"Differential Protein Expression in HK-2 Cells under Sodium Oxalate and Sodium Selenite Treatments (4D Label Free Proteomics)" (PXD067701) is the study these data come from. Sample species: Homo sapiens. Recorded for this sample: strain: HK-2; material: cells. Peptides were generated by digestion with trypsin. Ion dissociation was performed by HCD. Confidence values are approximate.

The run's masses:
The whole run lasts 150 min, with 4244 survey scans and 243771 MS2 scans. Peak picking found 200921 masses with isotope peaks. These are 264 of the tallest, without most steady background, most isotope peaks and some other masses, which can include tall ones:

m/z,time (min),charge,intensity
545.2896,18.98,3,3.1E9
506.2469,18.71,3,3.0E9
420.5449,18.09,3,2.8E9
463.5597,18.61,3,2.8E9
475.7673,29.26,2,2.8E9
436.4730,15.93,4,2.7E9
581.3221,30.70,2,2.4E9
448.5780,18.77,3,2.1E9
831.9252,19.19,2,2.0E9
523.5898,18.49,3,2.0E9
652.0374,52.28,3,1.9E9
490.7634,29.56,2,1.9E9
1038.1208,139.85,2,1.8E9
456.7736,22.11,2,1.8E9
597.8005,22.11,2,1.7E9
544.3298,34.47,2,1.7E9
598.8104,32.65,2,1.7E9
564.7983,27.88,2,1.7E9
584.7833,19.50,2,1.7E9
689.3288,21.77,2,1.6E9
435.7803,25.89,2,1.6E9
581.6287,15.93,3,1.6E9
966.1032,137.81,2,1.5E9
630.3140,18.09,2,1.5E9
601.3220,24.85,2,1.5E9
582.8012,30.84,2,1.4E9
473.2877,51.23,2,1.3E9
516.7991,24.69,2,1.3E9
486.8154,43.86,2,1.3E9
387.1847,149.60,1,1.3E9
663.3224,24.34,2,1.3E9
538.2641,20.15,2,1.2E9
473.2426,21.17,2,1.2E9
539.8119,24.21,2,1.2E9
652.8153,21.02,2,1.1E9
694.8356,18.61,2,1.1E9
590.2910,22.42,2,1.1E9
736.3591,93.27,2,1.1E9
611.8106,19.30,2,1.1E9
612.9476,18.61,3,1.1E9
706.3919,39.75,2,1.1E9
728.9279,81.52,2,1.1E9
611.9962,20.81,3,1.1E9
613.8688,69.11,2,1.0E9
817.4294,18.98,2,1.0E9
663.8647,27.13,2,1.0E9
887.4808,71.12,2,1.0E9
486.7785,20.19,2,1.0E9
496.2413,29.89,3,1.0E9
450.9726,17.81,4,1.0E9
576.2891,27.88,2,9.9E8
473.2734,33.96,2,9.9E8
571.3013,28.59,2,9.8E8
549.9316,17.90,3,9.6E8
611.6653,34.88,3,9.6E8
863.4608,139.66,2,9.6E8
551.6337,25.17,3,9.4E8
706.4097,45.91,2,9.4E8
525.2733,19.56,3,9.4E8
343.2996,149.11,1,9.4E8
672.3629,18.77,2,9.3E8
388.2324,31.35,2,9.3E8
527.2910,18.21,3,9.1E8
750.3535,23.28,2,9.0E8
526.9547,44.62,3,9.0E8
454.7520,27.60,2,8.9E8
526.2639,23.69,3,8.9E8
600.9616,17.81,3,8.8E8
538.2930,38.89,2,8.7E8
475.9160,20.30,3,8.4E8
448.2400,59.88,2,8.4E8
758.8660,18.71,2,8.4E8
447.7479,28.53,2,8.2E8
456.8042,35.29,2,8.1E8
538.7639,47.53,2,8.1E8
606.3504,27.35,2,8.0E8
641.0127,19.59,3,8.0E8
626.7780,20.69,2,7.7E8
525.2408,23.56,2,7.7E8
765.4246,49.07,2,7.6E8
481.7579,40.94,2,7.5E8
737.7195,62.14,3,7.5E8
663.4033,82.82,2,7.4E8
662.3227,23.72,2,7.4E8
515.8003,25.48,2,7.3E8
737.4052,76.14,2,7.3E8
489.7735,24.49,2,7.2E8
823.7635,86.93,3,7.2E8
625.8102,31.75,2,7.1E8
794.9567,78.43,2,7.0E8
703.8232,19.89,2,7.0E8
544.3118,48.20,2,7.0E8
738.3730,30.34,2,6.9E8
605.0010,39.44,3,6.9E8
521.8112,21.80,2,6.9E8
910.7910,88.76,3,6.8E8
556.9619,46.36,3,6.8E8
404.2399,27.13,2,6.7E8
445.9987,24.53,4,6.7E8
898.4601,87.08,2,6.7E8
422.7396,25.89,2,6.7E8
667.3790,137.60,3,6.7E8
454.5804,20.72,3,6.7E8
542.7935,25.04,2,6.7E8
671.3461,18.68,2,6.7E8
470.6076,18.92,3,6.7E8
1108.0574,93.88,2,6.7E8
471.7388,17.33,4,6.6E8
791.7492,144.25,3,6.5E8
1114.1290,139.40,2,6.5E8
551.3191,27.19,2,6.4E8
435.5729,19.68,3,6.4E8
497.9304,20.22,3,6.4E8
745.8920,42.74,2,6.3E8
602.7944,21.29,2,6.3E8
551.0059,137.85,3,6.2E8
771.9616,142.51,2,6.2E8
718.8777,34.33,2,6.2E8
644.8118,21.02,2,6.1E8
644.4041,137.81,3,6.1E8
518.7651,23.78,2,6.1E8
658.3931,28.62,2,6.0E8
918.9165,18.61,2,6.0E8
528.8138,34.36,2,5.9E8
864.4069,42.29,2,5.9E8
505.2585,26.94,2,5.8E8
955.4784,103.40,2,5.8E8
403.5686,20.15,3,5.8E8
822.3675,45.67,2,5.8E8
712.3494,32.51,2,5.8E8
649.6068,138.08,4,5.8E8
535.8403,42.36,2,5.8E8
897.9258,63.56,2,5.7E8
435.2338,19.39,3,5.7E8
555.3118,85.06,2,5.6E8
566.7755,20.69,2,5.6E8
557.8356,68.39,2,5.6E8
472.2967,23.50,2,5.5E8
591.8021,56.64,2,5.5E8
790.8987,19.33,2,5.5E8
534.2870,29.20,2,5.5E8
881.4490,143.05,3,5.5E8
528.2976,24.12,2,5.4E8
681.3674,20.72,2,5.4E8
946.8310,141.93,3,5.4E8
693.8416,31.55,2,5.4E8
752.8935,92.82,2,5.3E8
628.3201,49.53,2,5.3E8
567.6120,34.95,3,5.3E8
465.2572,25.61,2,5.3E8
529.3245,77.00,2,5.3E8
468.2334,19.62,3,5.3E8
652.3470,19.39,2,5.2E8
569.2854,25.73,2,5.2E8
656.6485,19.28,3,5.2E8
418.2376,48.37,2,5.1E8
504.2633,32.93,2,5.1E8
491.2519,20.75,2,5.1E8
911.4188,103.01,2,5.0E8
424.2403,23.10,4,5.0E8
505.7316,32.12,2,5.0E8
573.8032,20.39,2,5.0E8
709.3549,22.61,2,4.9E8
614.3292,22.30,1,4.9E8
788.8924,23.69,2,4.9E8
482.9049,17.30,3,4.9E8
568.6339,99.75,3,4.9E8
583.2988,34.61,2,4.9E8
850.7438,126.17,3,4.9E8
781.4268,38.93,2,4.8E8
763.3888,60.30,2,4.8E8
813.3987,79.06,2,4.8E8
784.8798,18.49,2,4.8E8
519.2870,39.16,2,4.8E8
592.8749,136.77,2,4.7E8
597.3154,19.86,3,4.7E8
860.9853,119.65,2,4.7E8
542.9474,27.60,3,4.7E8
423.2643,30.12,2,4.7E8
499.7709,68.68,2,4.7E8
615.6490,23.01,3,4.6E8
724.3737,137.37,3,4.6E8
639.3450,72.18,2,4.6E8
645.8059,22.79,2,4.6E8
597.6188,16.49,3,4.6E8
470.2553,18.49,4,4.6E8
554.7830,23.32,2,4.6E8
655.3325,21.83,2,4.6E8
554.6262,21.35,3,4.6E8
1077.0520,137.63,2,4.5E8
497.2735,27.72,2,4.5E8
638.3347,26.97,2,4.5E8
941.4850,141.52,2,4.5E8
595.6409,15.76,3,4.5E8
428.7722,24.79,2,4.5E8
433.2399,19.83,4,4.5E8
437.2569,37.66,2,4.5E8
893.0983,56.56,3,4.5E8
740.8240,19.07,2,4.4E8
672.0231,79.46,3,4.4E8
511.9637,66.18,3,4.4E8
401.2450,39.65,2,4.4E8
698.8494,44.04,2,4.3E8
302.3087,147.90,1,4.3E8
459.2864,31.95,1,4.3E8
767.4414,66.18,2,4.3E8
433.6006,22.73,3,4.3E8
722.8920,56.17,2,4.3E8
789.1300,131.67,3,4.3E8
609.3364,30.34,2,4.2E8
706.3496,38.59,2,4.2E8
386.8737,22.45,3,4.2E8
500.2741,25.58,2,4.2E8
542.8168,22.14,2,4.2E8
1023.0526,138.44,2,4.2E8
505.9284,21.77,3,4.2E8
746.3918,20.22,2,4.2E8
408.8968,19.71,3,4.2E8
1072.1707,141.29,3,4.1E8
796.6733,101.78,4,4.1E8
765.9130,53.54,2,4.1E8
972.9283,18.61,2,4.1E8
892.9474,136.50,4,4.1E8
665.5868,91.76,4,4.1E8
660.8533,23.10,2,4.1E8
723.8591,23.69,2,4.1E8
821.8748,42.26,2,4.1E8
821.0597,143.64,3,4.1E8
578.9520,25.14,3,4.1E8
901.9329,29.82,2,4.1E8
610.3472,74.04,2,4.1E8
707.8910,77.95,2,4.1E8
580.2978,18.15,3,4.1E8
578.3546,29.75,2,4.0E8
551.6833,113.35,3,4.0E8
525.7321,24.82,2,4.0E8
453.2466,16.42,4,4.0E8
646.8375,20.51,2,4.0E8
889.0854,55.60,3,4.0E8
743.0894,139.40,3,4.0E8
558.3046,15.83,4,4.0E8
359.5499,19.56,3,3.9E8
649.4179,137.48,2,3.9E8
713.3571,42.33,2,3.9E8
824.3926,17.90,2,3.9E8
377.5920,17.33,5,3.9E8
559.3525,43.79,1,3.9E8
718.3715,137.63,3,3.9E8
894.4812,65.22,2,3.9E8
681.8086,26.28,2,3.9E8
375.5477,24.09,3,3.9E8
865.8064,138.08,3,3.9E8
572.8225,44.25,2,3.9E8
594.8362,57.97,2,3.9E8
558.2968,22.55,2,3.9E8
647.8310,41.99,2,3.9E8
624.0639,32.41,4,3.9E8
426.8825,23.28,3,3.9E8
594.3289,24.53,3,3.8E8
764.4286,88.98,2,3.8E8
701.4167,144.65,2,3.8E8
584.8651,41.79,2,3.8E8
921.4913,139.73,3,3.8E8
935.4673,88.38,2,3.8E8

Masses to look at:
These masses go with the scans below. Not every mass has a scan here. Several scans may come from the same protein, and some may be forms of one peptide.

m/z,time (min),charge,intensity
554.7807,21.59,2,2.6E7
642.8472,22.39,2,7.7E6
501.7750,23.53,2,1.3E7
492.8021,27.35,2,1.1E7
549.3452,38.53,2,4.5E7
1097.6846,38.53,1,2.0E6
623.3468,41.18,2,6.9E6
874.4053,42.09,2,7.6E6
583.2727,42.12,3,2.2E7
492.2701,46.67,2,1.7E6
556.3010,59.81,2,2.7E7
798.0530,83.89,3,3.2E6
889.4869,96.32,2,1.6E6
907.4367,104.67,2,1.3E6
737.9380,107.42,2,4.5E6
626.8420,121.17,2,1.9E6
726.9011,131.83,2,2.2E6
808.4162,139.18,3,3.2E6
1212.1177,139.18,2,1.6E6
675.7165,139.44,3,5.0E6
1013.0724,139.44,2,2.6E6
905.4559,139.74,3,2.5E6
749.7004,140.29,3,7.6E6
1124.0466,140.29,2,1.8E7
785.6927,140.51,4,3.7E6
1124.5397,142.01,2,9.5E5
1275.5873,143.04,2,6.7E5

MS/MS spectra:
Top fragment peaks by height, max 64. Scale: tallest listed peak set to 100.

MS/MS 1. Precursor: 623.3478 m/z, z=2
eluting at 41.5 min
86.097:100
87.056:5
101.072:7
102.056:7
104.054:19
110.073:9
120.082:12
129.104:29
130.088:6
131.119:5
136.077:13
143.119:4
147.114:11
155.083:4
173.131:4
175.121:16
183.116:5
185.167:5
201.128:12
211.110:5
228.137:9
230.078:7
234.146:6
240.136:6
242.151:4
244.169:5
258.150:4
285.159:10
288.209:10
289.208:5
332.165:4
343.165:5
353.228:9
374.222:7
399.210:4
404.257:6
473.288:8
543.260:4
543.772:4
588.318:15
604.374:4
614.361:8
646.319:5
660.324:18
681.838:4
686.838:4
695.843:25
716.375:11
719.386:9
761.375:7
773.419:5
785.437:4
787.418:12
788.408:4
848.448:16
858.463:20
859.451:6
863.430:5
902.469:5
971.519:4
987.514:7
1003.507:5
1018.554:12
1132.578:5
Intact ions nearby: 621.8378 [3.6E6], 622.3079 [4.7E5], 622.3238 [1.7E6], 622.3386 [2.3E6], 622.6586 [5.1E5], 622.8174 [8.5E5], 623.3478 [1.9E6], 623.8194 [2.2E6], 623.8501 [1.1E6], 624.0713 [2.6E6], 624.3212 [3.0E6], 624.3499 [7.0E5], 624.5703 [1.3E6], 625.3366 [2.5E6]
Interpretation: LNGLEDSIGLSK
Match confidence: almost certain
Explained peaks:
86.097: imm(L/I)
87.056: imm(N)
102.056: imm(E)
129.104: y1-18
130.088: y1-17
147.114: y1
211.110: b2-17
228.137: b2
234.146: y2
240.136: internal SIG-18
258.150: internal SIG
285.159: b3
404.257: y4
604.374: y6
848.448: y8
1018.554: y10

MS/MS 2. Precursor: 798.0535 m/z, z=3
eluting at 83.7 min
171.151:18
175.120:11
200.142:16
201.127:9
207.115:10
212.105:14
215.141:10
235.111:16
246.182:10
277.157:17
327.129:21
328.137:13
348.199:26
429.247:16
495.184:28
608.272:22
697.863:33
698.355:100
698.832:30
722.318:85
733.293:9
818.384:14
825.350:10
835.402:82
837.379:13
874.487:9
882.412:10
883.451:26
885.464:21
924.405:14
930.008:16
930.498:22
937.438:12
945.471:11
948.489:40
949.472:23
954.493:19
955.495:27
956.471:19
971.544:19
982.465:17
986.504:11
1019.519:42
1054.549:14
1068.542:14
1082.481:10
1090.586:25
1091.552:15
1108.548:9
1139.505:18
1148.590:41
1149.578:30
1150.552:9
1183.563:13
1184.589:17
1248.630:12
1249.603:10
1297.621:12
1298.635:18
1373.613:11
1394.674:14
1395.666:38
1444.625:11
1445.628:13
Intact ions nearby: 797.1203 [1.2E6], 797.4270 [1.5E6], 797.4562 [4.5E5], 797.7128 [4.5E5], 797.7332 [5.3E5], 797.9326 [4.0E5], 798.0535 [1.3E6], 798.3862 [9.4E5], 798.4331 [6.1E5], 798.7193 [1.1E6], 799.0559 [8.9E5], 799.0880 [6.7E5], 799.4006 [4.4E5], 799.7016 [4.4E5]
Interpretation: AKYESDMVTGGYAALINLC[Carbamidomethyl]C[Carbamidomethyl]R
Match confidence: almost certain
Explained peaks:
175.120: y1
200.142: b2
495.184: y3
608.272: y4
722.318: y5
818.384: y6-17
825.350: b7
835.402: y6
924.405: b8
948.489: y7
949.472: b18^2
1019.519: y8
1082.481: b10
1139.505: b11
1373.613: b13
1444.625: b14
1445.628: b14 13C

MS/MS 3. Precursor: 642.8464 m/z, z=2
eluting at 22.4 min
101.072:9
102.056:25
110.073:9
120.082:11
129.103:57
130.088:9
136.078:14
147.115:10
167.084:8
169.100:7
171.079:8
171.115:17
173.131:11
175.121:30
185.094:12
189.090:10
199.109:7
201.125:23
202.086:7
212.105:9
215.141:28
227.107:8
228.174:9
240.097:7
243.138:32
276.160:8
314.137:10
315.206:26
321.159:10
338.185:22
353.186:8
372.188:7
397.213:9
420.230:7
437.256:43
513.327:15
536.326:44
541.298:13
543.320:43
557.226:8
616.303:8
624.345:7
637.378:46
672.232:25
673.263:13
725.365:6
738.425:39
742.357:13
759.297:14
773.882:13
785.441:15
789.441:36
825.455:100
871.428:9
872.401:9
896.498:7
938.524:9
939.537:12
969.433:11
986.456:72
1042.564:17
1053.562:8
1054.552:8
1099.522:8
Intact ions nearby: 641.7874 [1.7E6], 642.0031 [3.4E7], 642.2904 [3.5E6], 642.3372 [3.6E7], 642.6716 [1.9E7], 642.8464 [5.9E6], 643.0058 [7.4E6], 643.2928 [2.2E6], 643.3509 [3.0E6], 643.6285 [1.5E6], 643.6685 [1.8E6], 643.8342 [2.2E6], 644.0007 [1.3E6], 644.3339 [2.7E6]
Interpretation: IEEQLEPAVEK
Match confidence: more likely than not
Explained peaks:
101.072: imm(Q)
102.056: imm(E)
129.103: y1-18
130.088: y1-17
147.115: y1
215.141: a2
243.138: b2
276.160: y2
372.188: b3
543.320: y5
742.357: b6
785.441: y7
896.498: y8-17
1042.564: y9

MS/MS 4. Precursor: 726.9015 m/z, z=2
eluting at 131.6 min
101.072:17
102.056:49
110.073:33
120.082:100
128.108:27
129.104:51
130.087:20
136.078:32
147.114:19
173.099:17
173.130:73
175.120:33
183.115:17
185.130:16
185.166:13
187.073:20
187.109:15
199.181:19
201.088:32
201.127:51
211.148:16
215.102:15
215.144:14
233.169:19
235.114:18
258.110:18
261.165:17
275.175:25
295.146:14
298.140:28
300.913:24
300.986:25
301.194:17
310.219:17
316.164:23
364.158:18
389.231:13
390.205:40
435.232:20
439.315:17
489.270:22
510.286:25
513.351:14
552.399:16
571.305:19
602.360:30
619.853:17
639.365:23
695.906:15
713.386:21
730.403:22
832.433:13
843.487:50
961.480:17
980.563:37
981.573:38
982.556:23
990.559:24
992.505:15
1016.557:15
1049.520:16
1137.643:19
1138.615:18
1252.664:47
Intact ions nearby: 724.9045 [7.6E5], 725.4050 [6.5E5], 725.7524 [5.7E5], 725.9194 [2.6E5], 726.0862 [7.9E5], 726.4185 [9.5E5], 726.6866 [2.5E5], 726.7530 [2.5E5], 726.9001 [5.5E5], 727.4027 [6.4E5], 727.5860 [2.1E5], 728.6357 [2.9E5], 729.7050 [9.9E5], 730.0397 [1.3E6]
Interpretation: VTDFFLQLVDAGK
Match confidence: almost certain
Explained peaks:
101.072: imm(Q)
120.082: imm(F)
129.104: y1-18
130.087: y1-17
147.114: y1
173.130: a2
183.115: b2-18
187.109: y2-17
201.127: b2
275.175: y3
298.140: b3-18
390.205: y4
489.270: y5
602.360: y6
713.386: y7-17
730.403: y7
843.487: y8
990.559: y9
1137.643: y10
1252.664: y11

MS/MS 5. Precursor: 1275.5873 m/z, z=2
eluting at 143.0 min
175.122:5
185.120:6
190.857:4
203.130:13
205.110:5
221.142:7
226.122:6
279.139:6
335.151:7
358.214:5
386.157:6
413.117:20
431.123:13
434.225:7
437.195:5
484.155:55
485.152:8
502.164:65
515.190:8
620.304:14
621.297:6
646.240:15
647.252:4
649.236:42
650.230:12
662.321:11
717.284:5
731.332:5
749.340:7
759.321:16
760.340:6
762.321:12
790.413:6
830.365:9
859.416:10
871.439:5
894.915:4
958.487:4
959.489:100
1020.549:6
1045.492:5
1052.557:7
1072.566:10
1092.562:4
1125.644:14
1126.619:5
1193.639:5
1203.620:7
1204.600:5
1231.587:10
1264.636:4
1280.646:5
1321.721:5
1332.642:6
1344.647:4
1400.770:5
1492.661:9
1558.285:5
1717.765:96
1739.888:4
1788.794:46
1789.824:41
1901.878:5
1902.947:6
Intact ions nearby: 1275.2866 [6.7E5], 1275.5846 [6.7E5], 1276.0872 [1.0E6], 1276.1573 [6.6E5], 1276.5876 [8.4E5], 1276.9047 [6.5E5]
Interpretation: C[Pyro-carbamidomethyl]GETAFIAPQC[Carbamidomethyl]EMIPIEWVC[Carbamidomethyl]R
Match confidence: more likely than not
Explained peaks:
175.122: y1
335.151: y2
413.117: b4-18
431.123: b4
434.225: y3
484.155: b5-18
502.164: b5
515.190: internal PQC[Carbamidomethyl]E
620.304: y4
649.236: b6
731.332: y5-18
749.340: y5
759.321: internal PQC[Carbamidomethyl]EMI
762.321: b7
894.915: y14^2
959.489: y7
1072.566: y8
1203.620: y9
1332.642: y10
1492.661: y11
1717.765: y13
1788.794: y14
1901.878: y15

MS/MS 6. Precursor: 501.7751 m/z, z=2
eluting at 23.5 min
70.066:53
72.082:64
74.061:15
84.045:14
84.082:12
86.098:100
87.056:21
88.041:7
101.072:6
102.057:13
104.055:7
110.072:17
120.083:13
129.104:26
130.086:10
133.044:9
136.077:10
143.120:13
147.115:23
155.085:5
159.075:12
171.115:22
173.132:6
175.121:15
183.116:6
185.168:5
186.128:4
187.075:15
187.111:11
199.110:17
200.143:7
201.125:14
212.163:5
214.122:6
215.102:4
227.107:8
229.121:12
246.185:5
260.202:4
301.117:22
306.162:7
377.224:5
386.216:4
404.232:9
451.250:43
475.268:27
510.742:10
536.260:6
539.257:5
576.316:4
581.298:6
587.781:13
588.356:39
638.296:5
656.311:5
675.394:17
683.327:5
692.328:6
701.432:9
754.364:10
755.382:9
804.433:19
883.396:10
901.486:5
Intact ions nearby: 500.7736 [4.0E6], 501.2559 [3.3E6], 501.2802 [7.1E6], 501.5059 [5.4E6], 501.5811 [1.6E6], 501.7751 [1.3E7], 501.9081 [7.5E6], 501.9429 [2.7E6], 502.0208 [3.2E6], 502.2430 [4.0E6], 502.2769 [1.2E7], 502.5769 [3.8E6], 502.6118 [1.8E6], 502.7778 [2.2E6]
Interpretation: TPEGLQMVK
Match confidence: almost certain
Explained peaks:
70.066: imm(P)
72.082: imm(V)
74.061: a1
84.045: imm(E-18)
84.082: imm(K-17)
86.098: imm(L/I)
101.072: imm(Q)
102.057: imm(E)
104.055: imm(M)
129.104: y1-18
130.086: y1-17
147.115: y1
171.115: a2
187.075: internal EG
199.110: b2
227.107: internal PE
246.185: y2
377.224: y3
451.250: y8^2
656.311: internal PEGLQM
675.394: y6
804.433: y7
901.486: y8

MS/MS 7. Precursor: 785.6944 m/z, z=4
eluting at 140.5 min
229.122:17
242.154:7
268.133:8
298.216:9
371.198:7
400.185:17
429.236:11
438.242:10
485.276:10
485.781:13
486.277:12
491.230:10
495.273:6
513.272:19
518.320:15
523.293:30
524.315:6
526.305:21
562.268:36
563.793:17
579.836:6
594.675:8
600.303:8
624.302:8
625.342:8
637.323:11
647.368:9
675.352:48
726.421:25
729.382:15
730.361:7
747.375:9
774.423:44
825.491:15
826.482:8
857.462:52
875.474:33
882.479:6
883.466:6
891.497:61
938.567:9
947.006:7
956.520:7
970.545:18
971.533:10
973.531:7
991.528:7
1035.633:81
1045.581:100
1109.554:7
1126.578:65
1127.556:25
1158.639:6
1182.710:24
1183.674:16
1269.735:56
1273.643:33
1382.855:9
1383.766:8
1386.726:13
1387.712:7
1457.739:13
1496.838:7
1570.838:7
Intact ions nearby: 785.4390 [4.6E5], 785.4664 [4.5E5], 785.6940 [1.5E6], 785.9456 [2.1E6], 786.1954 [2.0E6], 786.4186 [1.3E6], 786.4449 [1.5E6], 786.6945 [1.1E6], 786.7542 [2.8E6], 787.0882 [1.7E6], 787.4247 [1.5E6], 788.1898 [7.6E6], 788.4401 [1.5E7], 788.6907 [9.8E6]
Interpretation: [Gln->pyro-Glu]-QLHEAIVTLGLAEPSTNISFPLVTVHLEK
Match confidence: almost certain
Explained peaks:
242.154: internal GLA
371.198: internal GLAE
400.185: internal PSTN
429.236: b8-18^2
438.242: b8^2
485.781: b9-18^2
491.230: b4
513.272: internal PSTNI
518.320: y9^2
523.293: b10^2
526.305: y4
562.268: b5
579.836: b11^2
594.675: y16^3
600.303: internal PSTNIS
675.352: b6
726.421: y6
774.423: b7
825.491: y7
857.462: b8-18
875.474: b8
891.497: y16^2
938.567: y8
947.006: y17-18^2
970.545: b9-18
971.533: b9-17
1035.633: y9
1045.581: b10
1182.710: y10
1183.674: y22^2
1269.735: y11

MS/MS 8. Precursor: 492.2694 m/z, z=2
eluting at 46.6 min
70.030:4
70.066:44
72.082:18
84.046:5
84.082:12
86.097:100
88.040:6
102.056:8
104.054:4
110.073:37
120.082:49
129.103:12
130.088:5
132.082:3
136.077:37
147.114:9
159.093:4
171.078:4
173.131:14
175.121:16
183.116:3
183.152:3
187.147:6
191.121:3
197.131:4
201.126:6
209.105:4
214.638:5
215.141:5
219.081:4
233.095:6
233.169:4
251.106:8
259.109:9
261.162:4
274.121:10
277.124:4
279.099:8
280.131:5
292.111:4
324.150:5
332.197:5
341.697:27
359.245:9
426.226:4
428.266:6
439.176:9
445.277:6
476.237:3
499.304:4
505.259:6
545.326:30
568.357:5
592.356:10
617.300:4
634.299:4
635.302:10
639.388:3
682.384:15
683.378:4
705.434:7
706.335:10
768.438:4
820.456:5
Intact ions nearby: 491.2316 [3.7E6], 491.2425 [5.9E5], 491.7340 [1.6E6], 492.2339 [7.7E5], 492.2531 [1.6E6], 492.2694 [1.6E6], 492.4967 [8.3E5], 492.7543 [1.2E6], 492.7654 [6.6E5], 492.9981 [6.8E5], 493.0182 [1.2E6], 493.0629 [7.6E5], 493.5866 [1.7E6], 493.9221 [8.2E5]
Interpretation: YDIFLNAK
Match confidence: highly likely
Explained peaks:
84.082: imm(K-17)
86.097: imm(L/I)
88.040: imm(D)
120.082: imm(F)
129.103: y1-18
130.088: y1-17
136.077: imm(Y)
147.114: y1
201.126: y2-17
251.106: a2
279.099: b2
332.197: y3
445.277: y4
592.356: y5
705.434: y6
820.456: y7

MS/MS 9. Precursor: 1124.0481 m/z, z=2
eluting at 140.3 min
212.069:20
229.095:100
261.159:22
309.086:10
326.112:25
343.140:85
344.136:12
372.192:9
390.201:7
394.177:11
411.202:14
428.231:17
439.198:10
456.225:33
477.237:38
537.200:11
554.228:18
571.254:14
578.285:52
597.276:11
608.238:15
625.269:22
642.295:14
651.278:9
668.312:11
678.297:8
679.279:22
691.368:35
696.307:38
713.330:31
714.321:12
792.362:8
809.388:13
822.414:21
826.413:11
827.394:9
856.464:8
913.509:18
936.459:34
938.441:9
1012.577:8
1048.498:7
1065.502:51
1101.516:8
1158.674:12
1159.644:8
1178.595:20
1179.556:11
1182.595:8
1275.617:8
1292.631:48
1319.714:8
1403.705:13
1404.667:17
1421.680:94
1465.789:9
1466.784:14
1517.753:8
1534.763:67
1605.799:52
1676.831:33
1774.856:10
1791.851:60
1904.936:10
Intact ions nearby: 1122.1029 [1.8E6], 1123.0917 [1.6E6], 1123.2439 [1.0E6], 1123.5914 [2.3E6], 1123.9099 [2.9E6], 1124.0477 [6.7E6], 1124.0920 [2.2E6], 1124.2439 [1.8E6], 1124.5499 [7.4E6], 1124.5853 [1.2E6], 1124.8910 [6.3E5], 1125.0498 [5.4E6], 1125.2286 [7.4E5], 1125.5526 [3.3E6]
Interpretation: NNNIDAAIENIENMLTSENK
Match confidence: almost certain
Explained peaks:
212.069: b2-17
229.095: b2
261.159: y2
326.112: b3-17
343.140: b3
372.192: y3-18
390.201: y3
428.231: a4
439.198: b4-17
456.225: b4
477.237: y4
554.228: b5-17
571.254: b5
578.285: y5
625.269: b6-17
642.295: b6
691.368: y6
696.307: b7-17
713.330: b7
809.388: b8-17
822.414: y7
826.413: b8
936.459: y8
938.441: b9-17
1065.502: y9
1178.595: y10
1182.595: b11
1275.617: y11-17
1292.631: y11
1421.680: y12
1517.753: y13-17
1534.763: y13
1605.799: y14
1676.831: y15
1774.856: y16-17
1791.851: y16
1904.936: y17

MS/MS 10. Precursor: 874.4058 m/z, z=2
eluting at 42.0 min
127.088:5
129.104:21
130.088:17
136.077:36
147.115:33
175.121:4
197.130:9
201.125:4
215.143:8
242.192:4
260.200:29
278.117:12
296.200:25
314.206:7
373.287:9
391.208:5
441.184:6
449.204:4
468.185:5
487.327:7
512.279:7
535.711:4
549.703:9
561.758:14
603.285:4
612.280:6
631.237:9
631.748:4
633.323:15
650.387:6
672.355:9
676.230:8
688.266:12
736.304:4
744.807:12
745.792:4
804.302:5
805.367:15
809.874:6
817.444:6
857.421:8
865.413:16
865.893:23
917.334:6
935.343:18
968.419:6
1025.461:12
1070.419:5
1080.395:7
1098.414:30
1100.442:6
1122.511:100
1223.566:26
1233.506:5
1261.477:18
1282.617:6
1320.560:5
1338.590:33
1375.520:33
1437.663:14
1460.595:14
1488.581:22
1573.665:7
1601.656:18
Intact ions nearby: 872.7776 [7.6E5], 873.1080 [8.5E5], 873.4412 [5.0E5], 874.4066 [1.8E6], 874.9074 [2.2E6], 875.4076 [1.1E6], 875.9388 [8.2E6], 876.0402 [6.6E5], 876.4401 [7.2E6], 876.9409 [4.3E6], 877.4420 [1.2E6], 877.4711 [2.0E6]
Interpretation: EC[Carbamidomethyl]DRDQMYYNLLK
Match confidence: almost certain
Explained peaks:
129.104: y1-18
130.088: y1-17
136.077: imm(Y)
147.115: y1
260.200: y2
278.117: internal YN
373.287: y3
441.184: internal YYN
468.185: b7^2
487.327: y4
549.703: b8^2
631.237: b9^2
650.387: y5
672.355: y10^2
676.230: b5
688.266: b10^2
736.304: b11-17^2
744.807: b11^2
804.302: b6
809.874: y12^2
865.413: p-18^2
865.893: p-17^2
917.334: b7-18
935.343: b7
1070.419: a8
1080.395: b8-18
1098.414: b8
1261.477: b9
1375.520: b10
1488.581: b11
1601.656: b12

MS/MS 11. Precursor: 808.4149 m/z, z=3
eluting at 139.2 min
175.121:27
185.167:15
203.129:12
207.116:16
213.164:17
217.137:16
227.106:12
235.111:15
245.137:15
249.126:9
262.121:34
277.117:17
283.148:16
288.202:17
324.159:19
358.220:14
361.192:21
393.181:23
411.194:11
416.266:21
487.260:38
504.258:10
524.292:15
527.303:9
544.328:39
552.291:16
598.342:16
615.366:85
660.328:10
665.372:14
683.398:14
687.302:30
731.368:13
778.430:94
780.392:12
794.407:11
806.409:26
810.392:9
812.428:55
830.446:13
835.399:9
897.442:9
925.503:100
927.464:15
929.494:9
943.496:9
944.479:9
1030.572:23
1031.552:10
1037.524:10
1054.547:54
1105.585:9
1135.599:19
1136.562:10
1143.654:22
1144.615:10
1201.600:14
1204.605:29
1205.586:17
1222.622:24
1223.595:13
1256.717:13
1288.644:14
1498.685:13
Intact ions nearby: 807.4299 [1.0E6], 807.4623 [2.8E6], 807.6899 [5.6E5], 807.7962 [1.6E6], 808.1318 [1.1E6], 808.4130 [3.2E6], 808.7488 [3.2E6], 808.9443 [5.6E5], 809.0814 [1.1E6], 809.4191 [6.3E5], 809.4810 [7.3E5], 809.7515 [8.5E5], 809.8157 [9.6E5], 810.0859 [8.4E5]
Interpretation: EPVPFIEPPESFEFYAQQLR
Match confidence: almost certain
Explained peaks:
175.121: y1
207.116: internal SF-28
227.106: b2
235.111: internal SF
288.202: y2
324.159: internal EPP
411.194: internal PPES
416.266: y3
487.260: internal PFIE
527.303: y4-17
544.328: y4
552.291: b5-18
598.342: y5-17
615.366: y5
665.372: b6-18
683.398: b6
687.302: internal PPESFE
778.430: y6
794.407: b7-18
806.409: y13^2
812.428: b7
925.503: y7
927.464: y15^2
1037.524: y8-17
1054.547: y8
1135.599: b10
1201.600: y9
1204.605: b11-18
1222.622: b11
1288.644: y10

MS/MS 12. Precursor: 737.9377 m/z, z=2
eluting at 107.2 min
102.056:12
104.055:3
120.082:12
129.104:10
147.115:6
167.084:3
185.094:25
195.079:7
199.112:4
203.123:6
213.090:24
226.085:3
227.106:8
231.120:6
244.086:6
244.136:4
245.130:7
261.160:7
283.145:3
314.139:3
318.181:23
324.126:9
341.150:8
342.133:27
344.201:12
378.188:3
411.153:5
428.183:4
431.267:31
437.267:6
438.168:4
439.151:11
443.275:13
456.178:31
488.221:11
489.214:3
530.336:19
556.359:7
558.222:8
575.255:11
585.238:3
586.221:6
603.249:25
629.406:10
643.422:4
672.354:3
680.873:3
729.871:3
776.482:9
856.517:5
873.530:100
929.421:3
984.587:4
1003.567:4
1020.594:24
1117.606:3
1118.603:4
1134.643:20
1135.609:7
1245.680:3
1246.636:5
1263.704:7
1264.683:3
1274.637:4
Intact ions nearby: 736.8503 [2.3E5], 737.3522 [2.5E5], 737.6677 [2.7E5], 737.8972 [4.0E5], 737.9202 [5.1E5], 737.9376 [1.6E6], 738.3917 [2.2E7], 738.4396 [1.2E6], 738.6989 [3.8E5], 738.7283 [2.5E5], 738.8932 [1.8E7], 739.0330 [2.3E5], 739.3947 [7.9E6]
Interpretation: MVFINNIALAQIK
Match confidence: highly likely
Explained peaks:
104.055: imm(M)
120.082: imm(F)
129.104: y1-18
147.115: y1
203.123: a2
231.120: b2
378.188: b3
643.422: y6
984.587: y9
Likely also present: DPENFPFVVLGNK (2+, m/z 738.39): b2 213.090, y2 261.160, y3 318.181, b3 342.133, y4 431.267, b4 456.178, y5 530.336, b5 603.249, y6 629.406, y7 776.482, y8 873.530, y9 1020.594, y10 1134.643

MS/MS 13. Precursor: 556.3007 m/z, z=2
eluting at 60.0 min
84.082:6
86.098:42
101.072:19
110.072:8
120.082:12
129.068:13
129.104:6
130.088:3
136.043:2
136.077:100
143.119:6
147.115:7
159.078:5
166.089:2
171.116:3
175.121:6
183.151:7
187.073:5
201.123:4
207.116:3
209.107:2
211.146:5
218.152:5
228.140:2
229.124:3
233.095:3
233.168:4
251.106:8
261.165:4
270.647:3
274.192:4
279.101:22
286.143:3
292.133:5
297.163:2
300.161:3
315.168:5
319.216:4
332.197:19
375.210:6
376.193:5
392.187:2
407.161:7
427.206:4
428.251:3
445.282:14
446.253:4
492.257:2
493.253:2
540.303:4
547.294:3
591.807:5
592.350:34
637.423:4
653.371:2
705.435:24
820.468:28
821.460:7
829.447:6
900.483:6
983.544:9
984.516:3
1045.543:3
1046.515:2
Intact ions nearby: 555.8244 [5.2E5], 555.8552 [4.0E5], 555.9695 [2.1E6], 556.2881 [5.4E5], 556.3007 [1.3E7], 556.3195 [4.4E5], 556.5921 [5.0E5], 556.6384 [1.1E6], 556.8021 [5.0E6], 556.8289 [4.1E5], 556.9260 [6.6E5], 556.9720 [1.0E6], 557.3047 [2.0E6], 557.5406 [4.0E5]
Against scan 8, the neutral mass is about 128.06 Da heavier. The peaks in common include that scan's y1, y3, y4, y5, y6 and y7. Shifted by that mass: that scan's b2 to 407.161 (b4 here).
Interpretation: GAYDIFLNAK
Match confidence: almost certain
Explained peaks:
84.082: imm(K-17)
86.098: imm(L/I)
101.072: a2
120.082: imm(F)
129.068: b2
129.104: y1-18
130.088: y1-17
136.077: imm(Y)
147.115: y1
201.123: y2-17
218.152: y2
233.168: internal IF-28
251.106: internal YD-28
261.165: internal IF
279.101: internal YD
292.133: b3
315.168: y3-17
332.197: y3
375.210: internal FLN
376.193: internal DIF
392.187: internal YDI
407.161: b4
428.251: y4-17
445.282: y4
547.294: p-18^2
592.350: y5
705.435: y6
820.468: y7

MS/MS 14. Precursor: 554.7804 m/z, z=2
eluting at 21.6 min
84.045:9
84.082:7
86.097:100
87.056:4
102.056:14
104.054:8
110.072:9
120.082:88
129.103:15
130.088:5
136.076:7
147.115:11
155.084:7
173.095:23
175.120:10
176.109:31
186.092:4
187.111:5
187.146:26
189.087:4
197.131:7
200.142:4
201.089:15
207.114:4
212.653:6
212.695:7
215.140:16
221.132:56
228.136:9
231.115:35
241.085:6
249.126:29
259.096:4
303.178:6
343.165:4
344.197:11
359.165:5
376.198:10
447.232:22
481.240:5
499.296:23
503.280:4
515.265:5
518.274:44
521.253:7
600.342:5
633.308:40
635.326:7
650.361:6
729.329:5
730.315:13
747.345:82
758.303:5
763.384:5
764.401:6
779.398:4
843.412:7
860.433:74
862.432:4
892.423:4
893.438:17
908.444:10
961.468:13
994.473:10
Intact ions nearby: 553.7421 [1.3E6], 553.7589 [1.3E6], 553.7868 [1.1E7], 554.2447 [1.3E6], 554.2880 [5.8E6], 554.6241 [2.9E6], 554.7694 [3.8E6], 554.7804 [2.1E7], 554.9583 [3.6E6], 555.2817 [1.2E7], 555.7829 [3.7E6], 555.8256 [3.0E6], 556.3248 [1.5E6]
Interpretation: FTLNDAANSR
Match confidence: almost certain
Explained peaks:
86.097: imm(L/I)
87.056: imm(N)
120.082: imm(F)
175.120: y1
187.146: internal TL-28
197.131: internal TL-18
200.142: internal LN-28
215.140: internal TL
221.132: a2
228.136: internal LN
231.115: b2-18
249.126: b2
343.165: internal LND
344.197: b3-18
359.165: y3-17
376.198: y3
447.232: y4
481.240: y9^2
518.274: y5
633.308: y6
729.329: y7-18
730.315: y7-17
747.345: y7
843.412: y8-17
860.433: y8
961.468: y9

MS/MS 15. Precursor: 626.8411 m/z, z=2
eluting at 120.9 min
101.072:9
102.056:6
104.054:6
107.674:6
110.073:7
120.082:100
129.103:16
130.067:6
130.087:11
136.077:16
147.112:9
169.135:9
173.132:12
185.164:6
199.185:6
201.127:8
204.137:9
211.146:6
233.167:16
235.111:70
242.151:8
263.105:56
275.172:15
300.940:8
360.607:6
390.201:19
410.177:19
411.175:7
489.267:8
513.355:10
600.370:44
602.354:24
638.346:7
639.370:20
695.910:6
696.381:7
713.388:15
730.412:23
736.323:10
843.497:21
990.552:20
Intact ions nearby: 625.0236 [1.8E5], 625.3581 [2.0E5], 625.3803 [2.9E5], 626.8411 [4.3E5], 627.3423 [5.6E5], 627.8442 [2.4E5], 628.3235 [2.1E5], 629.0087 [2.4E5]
Against scan 4, this peptide measures about 200.12 Da lighter. The peaks in common include that scan's y1, y3, y4, y5, y6, y7, y8 and y9.
Interpretation: DFFLQLVDAGK
Match confidence: almost certain
Explained peaks:
101.072: imm(Q)
120.082: imm(F)
129.103: y1-18
130.087: y1-17
147.112: y1
204.137: y2
235.111: a2
242.151: internal LQ
263.105: b2
275.172: y3
390.201: y4
410.177: b3
489.267: y5
602.354: y6
713.388: y7-17
730.412: y7
843.497: y8
990.552: y9

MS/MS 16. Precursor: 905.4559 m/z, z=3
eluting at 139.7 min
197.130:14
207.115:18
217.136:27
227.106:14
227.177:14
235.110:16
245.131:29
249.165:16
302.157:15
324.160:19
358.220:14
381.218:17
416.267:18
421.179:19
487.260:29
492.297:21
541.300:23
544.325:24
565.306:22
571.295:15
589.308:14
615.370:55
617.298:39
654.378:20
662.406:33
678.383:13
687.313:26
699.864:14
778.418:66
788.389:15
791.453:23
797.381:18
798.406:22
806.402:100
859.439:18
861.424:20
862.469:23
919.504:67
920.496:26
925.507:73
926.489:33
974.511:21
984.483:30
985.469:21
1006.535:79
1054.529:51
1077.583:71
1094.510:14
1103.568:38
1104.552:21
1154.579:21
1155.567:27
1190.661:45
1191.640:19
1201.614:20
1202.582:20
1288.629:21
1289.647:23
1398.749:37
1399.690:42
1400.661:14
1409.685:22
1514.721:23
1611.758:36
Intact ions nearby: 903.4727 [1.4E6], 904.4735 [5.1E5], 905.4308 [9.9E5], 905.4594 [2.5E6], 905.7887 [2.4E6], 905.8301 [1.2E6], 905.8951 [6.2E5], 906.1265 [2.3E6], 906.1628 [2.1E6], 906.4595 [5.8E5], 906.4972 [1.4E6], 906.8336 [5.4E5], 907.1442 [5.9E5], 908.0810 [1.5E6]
Compared with scan 11, the neutral mass is about 291.12 Da heavier. Recurring here: that scan's y4, y5, y6, y7, y8, y9, y10 and y13^2. Shifted by that mass: that scan's b6 to 974.511 (b9 here), b7 to 1103.568 (b10 here).
Interpretation: YAGEPVPFIEPPESFEFYAQQLR
Match confidence: almost certain
Explained peaks:
207.115: a2
235.110: b2
324.160: internal EPP
416.267: y3
421.179: b4
487.260: internal PFIE
544.325: y4
589.308: a6
615.370: y5
617.298: b6
778.418: y6
797.381: y13-18^2
806.402: y13^2
861.424: b8
925.507: y7
974.511: b9
1054.529: y8
1103.568: b10
1201.614: y9
1288.629: y10
1399.690: y11-18
1400.661: y11-17
1514.721: y12
1611.758: y13

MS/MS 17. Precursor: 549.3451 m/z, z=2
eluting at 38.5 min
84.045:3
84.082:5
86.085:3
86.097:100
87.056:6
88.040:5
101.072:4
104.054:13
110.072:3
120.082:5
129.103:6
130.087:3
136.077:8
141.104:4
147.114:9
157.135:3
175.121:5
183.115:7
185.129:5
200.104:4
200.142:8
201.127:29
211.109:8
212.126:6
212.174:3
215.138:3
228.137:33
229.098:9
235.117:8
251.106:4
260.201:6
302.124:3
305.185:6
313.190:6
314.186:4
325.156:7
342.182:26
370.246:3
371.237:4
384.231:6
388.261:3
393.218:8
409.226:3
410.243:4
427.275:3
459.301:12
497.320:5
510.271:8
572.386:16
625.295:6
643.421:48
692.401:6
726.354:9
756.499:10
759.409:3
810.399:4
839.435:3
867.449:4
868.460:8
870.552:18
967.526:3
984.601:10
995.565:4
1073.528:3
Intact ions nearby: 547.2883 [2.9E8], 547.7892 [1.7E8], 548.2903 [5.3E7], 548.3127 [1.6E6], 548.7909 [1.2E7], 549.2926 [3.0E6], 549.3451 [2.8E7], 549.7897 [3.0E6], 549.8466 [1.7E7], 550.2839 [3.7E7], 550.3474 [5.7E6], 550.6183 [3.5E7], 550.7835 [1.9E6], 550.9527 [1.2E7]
Compared with scan 12, this peptide measures about 377.19 Da lighter. Shared peaks include that scan's y1, y6 and y9.
Interpretation: INNIALAQIK
Match confidence: almost certain
Explained peaks:
84.045: imm(Q-17)
84.082: imm(K-17)
86.097: imm(L/I)
87.056: imm(N)
101.072: imm(Q)
129.103: y1-18
130.087: y1-17
147.114: y1
157.135: internal IA-28
185.129: internal IA
200.104: internal AQ
200.142: a2
211.109: b2-17
228.137: b2
229.098: internal NN
260.201: y2
313.190: internal LAQ
314.186: a3
325.156: b3-17
342.182: b3
370.246: y7-17^2
371.237: y3-17
384.231: internal ALAQ
388.261: y3
427.275: y8-17^2
459.301: y4
572.386: y5
643.421: y6
756.499: y7
870.552: y8
984.601: y9

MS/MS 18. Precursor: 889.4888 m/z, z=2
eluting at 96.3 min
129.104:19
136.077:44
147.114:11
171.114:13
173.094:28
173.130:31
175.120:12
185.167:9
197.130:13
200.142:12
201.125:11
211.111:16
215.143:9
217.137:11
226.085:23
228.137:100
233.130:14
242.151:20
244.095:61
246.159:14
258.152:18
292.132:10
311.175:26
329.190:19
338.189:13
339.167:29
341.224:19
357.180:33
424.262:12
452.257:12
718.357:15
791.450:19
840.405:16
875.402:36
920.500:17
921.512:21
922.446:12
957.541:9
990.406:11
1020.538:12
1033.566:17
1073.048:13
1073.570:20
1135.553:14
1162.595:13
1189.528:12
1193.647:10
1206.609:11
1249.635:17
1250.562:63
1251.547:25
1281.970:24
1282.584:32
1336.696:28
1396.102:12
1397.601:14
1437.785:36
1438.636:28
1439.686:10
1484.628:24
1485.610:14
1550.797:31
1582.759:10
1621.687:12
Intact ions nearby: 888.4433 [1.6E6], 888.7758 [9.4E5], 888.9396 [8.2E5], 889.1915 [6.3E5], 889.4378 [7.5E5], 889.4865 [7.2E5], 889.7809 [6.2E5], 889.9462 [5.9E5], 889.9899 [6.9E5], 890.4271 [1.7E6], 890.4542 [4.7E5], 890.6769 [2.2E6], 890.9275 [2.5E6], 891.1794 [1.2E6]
Interpretation: VQLTSSELESTLETLK
Match confidence: almost certain
Explained peaks:
129.104: y1-18
147.114: y1
200.142: a2
211.111: b2-17
228.137: b2
341.224: b3
424.262: b4-18
791.450: y7
920.500: y8
1033.566: y9
1249.635: y11
1336.696: y12
1550.797: y14

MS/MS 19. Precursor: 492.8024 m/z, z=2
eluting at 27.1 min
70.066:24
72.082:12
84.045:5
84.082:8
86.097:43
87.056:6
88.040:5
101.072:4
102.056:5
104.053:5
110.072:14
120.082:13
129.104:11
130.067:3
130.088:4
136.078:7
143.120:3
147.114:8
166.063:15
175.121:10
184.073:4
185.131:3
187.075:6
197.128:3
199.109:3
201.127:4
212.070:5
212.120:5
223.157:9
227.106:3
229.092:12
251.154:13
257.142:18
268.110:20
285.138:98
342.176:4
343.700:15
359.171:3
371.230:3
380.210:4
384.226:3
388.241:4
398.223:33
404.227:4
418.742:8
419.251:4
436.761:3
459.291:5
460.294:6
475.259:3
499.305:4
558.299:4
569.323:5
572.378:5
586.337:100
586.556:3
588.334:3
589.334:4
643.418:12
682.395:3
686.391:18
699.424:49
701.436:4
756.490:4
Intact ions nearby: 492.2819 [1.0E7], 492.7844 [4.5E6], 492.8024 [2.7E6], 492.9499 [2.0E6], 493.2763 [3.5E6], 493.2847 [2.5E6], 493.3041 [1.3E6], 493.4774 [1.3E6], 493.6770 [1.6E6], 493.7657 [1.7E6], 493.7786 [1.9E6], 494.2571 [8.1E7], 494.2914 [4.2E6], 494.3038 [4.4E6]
Compared with scan 17, the neutral mass is about 113.09 Da lighter. Recurring here: scan 17's y1, y4, y5, y6 and y7. Shifted by that mass: scan 17's b3 to 229.092 (b2 here).
Interpretation: NNIALAQIK
Match confidence: more likely than not
Explained peaks:
84.045: imm(Q-17)
84.082: imm(K-17)
86.097: imm(L/I)
87.056: a1
101.072: imm(Q)
130.088: y1-17
147.114: y1
212.070: b2-17
229.092: b2
342.176: b3
371.230: y3-17
459.291: y4
572.378: y5
643.418: y6
756.490: y7

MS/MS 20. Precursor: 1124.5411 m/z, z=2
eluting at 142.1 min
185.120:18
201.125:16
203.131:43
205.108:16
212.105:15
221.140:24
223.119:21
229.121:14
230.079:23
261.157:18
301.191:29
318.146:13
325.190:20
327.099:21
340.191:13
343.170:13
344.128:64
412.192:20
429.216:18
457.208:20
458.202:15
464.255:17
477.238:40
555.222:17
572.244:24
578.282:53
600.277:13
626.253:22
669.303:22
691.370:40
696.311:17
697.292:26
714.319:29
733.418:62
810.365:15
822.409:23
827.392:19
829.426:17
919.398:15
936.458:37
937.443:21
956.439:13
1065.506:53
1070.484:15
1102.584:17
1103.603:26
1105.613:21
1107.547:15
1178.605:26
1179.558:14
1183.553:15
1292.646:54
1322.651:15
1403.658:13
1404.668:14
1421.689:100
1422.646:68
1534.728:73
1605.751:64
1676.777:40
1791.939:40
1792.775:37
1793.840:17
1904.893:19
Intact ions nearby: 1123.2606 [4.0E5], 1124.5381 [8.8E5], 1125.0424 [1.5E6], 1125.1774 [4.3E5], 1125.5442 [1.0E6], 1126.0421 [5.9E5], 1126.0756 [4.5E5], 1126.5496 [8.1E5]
Against scan 9, the neutral mass is about 0.99 Da heavier. The peaks in common include scan 9's y4, y5, y6, y7, y8, y9, y11 and y12. Moved by the same mass: scan 9's b2 to 230.079, b3 to 344.128, b4 to 457.208, b5 to 572.244, b7 to 714.319.
Interpretation: N[Deamidated]NNIDAAIENIENMLTSENK
Match confidence: about even
Lower-ranked matches: NN[Deamidated]NIDAAIENIENMLTSENK - about even
The doubt is over which residue is modified.
Explained peaks (first sequence):
230.079: b2
261.157: y2
327.099: b3-17
344.128: b3
429.216: a4
457.208: b4
477.238: y4
572.244: b5
578.282: y5
626.253: b6-17
691.370: y6
696.311: b7-18
697.292: b7-17
714.319: b7
810.365: b8-17
822.409: y7
827.392: b8
936.458: y8
956.439: b9
1065.506: y9
1070.484: b10
1183.553: b11
1292.646: y11
1403.658: y12-18
1404.668: y12-17
1421.689: y12
1534.728: y13
1605.751: y14
1904.893: y17

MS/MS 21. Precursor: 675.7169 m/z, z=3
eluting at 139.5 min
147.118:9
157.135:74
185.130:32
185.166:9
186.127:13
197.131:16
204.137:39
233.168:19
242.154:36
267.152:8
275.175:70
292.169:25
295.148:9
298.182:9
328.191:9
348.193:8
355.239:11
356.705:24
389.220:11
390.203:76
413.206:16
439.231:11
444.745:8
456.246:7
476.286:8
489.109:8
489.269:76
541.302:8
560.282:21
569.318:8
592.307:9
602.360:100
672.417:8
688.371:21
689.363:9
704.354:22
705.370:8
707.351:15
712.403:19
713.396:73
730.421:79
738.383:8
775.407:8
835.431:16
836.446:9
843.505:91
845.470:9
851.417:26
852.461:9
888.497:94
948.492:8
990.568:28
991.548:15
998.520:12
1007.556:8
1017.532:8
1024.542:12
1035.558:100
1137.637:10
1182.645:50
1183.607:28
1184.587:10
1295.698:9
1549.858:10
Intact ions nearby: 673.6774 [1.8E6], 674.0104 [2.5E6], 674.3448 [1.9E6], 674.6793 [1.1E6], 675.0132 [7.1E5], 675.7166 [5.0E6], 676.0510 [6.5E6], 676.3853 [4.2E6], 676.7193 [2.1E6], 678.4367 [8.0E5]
Against scan 4, this peptide measures about 572.34 Da heavier. Recurring here: scan 4's y3, y4, y5, y6, y7, y8, y9 and y10.
Interpretation: AIYKPVTDFFLQLVDAGK
Match confidence: almost certain
Explained peaks:
157.135: a2
185.130: b2
197.131: internal PV
204.137: y2
242.154: internal LQ
267.152: internal FF-28
275.175: y3
292.169: internal YK
295.148: internal FF
328.191: b6-17^2
348.193: b3
355.239: internal LQL
356.705: y7-18^2
389.220: internal YKP
390.203: y4
413.206: internal PVTD
444.745: b8^2
456.246: internal QLVD
476.286: b4
489.269: y5
569.318: y10^2
602.360: y6
672.417: b6
712.403: y7-18
713.396: y7-17
730.421: y7
775.407: y14^2
843.505: y8
888.497: b8
990.568: y9
1017.532: b9-18
1035.558: b9
1137.637: y10
1182.645: b10
1295.698: b11
1549.858: y14

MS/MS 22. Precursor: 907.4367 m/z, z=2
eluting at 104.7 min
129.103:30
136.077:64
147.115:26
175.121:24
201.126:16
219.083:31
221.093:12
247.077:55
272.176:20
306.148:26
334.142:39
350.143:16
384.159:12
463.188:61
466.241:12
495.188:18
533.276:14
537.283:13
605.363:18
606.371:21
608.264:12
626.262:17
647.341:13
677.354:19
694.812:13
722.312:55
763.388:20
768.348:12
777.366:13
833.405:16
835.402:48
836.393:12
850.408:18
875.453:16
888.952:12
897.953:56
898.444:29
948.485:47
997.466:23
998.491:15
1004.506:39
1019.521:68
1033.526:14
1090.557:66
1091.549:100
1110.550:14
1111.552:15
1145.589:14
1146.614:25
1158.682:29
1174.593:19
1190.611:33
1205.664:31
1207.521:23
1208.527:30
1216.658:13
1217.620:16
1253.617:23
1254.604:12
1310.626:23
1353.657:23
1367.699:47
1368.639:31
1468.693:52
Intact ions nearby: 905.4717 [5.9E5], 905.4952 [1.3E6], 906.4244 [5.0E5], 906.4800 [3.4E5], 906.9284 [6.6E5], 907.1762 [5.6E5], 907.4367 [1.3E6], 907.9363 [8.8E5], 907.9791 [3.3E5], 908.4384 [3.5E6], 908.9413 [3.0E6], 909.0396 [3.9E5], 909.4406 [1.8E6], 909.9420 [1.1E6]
Relative to scan 2, this peptide measures about 578.28 Da lighter. The peaks in common include that scan's y1, y3, y4, y5, y6, y7 and y8. Shifted by that mass: scan 2's b7 to 247.077 (b2 here).
Interpretation: DMVTGGYAALINLC[Carbamidomethyl]C[Carbamidomethyl]R
Match confidence: almost certain
Explained peaks:
136.077: imm(Y)
175.121: y1
219.083: a2
247.077: b2
306.148: internal YAA
495.188: y3
608.264: y4
722.312: y5
835.402: y6
948.485: y7
1019.521: y8
1090.557: y9
1253.617: y10
1310.626: y11
1468.693: y13

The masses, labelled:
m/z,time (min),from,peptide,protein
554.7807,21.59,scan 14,FTLNDAANSR,LRPPRC
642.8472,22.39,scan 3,IEEQLEPAVEK (uncertain),"LRPPRC, if the peptide is right"
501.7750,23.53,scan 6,TPEGLQMVK,PAICS
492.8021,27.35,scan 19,NNIALAQIK (uncertain),"LRPPRC, if the peptide is right"
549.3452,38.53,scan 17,INNIALAQIK,LRPPRC
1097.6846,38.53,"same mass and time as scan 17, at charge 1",INNIALAQIK,LRPPRC
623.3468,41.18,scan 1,LNGLEDSIGLSK,LRPPRC
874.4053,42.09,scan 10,EC[Carbamidomethyl]DRDQMYYNLLK,LRPPRC
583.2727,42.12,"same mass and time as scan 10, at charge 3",EC[Carbamidomethyl]DRDQMYYNLLK,LRPPRC
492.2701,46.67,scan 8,YDIFLNAK,LRPPRC
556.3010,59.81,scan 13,GAYDIFLNAK,LRPPRC
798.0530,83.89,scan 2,AKYESDMVTGGYAALINLC[Carbamidomethyl]C[Carbamidomethyl]R,LRPPRC
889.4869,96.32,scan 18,VQLTSSELESTLETLK,LRPPRC
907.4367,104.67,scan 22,DMVTGGYAALINLC[Carbamidomethyl]C[Carbamidomethyl]R,LRPPRC
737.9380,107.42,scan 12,MVFINNIALAQIK,LRPPRC
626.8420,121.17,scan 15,DFFLQLVDAGK,LRPPRC
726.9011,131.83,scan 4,VTDFFLQLVDAGK,LRPPRC
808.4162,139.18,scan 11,EPVPFIEPPESFEFYAQQLR,LRPPRC
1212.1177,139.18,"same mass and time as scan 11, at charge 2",EPVPFIEPPESFEFYAQQLR,LRPPRC
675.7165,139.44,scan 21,AIYKPVTDFFLQLVDAGK,LRPPRC
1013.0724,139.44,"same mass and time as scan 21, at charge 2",AIYKPVTDFFLQLVDAGK,LRPPRC
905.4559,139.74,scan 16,YAGEPVPFIEPPESFEFYAQQLR,LRPPRC
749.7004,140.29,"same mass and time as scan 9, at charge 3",NNNIDAAIENIENMLTSENK,LRPPRC
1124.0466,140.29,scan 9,NNNIDAAIENIENMLTSENK,LRPPRC
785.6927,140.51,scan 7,[Gln->pyro-Glu]-QLHEAIVTLGLAEPSTNISFPLVTVHLEK,LRPPRC
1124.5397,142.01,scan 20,N[Deamidated]NNIDAAIENIENMLTSENK (site uncertain),LRPPRC
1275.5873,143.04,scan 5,C[Pyro-carbamidomethyl]GETAFIAPQC[Carbamidomethyl]EMIPIEWVC[Carbamidomethyl]R (uncertain),"PAICS, if the peptide is right"

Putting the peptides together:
- Scans 1, 2, 4, 7, 8, 9, 10, 11, 12, 13, 14, 15, 16, 17, 18, 20, 21 and 22: 17 peptides of Leucine-rich PPR motif-containing protein, mitochondrial (LRPPRC, P42704). These scans cover residues 657-672, 703-723, 807-835, 951-963, 1050-1059, 1100-1109, 1165-1209, 1249-1266 and 1365-1387 of its 1394 residues. Scans 3 and 19 may belong here too.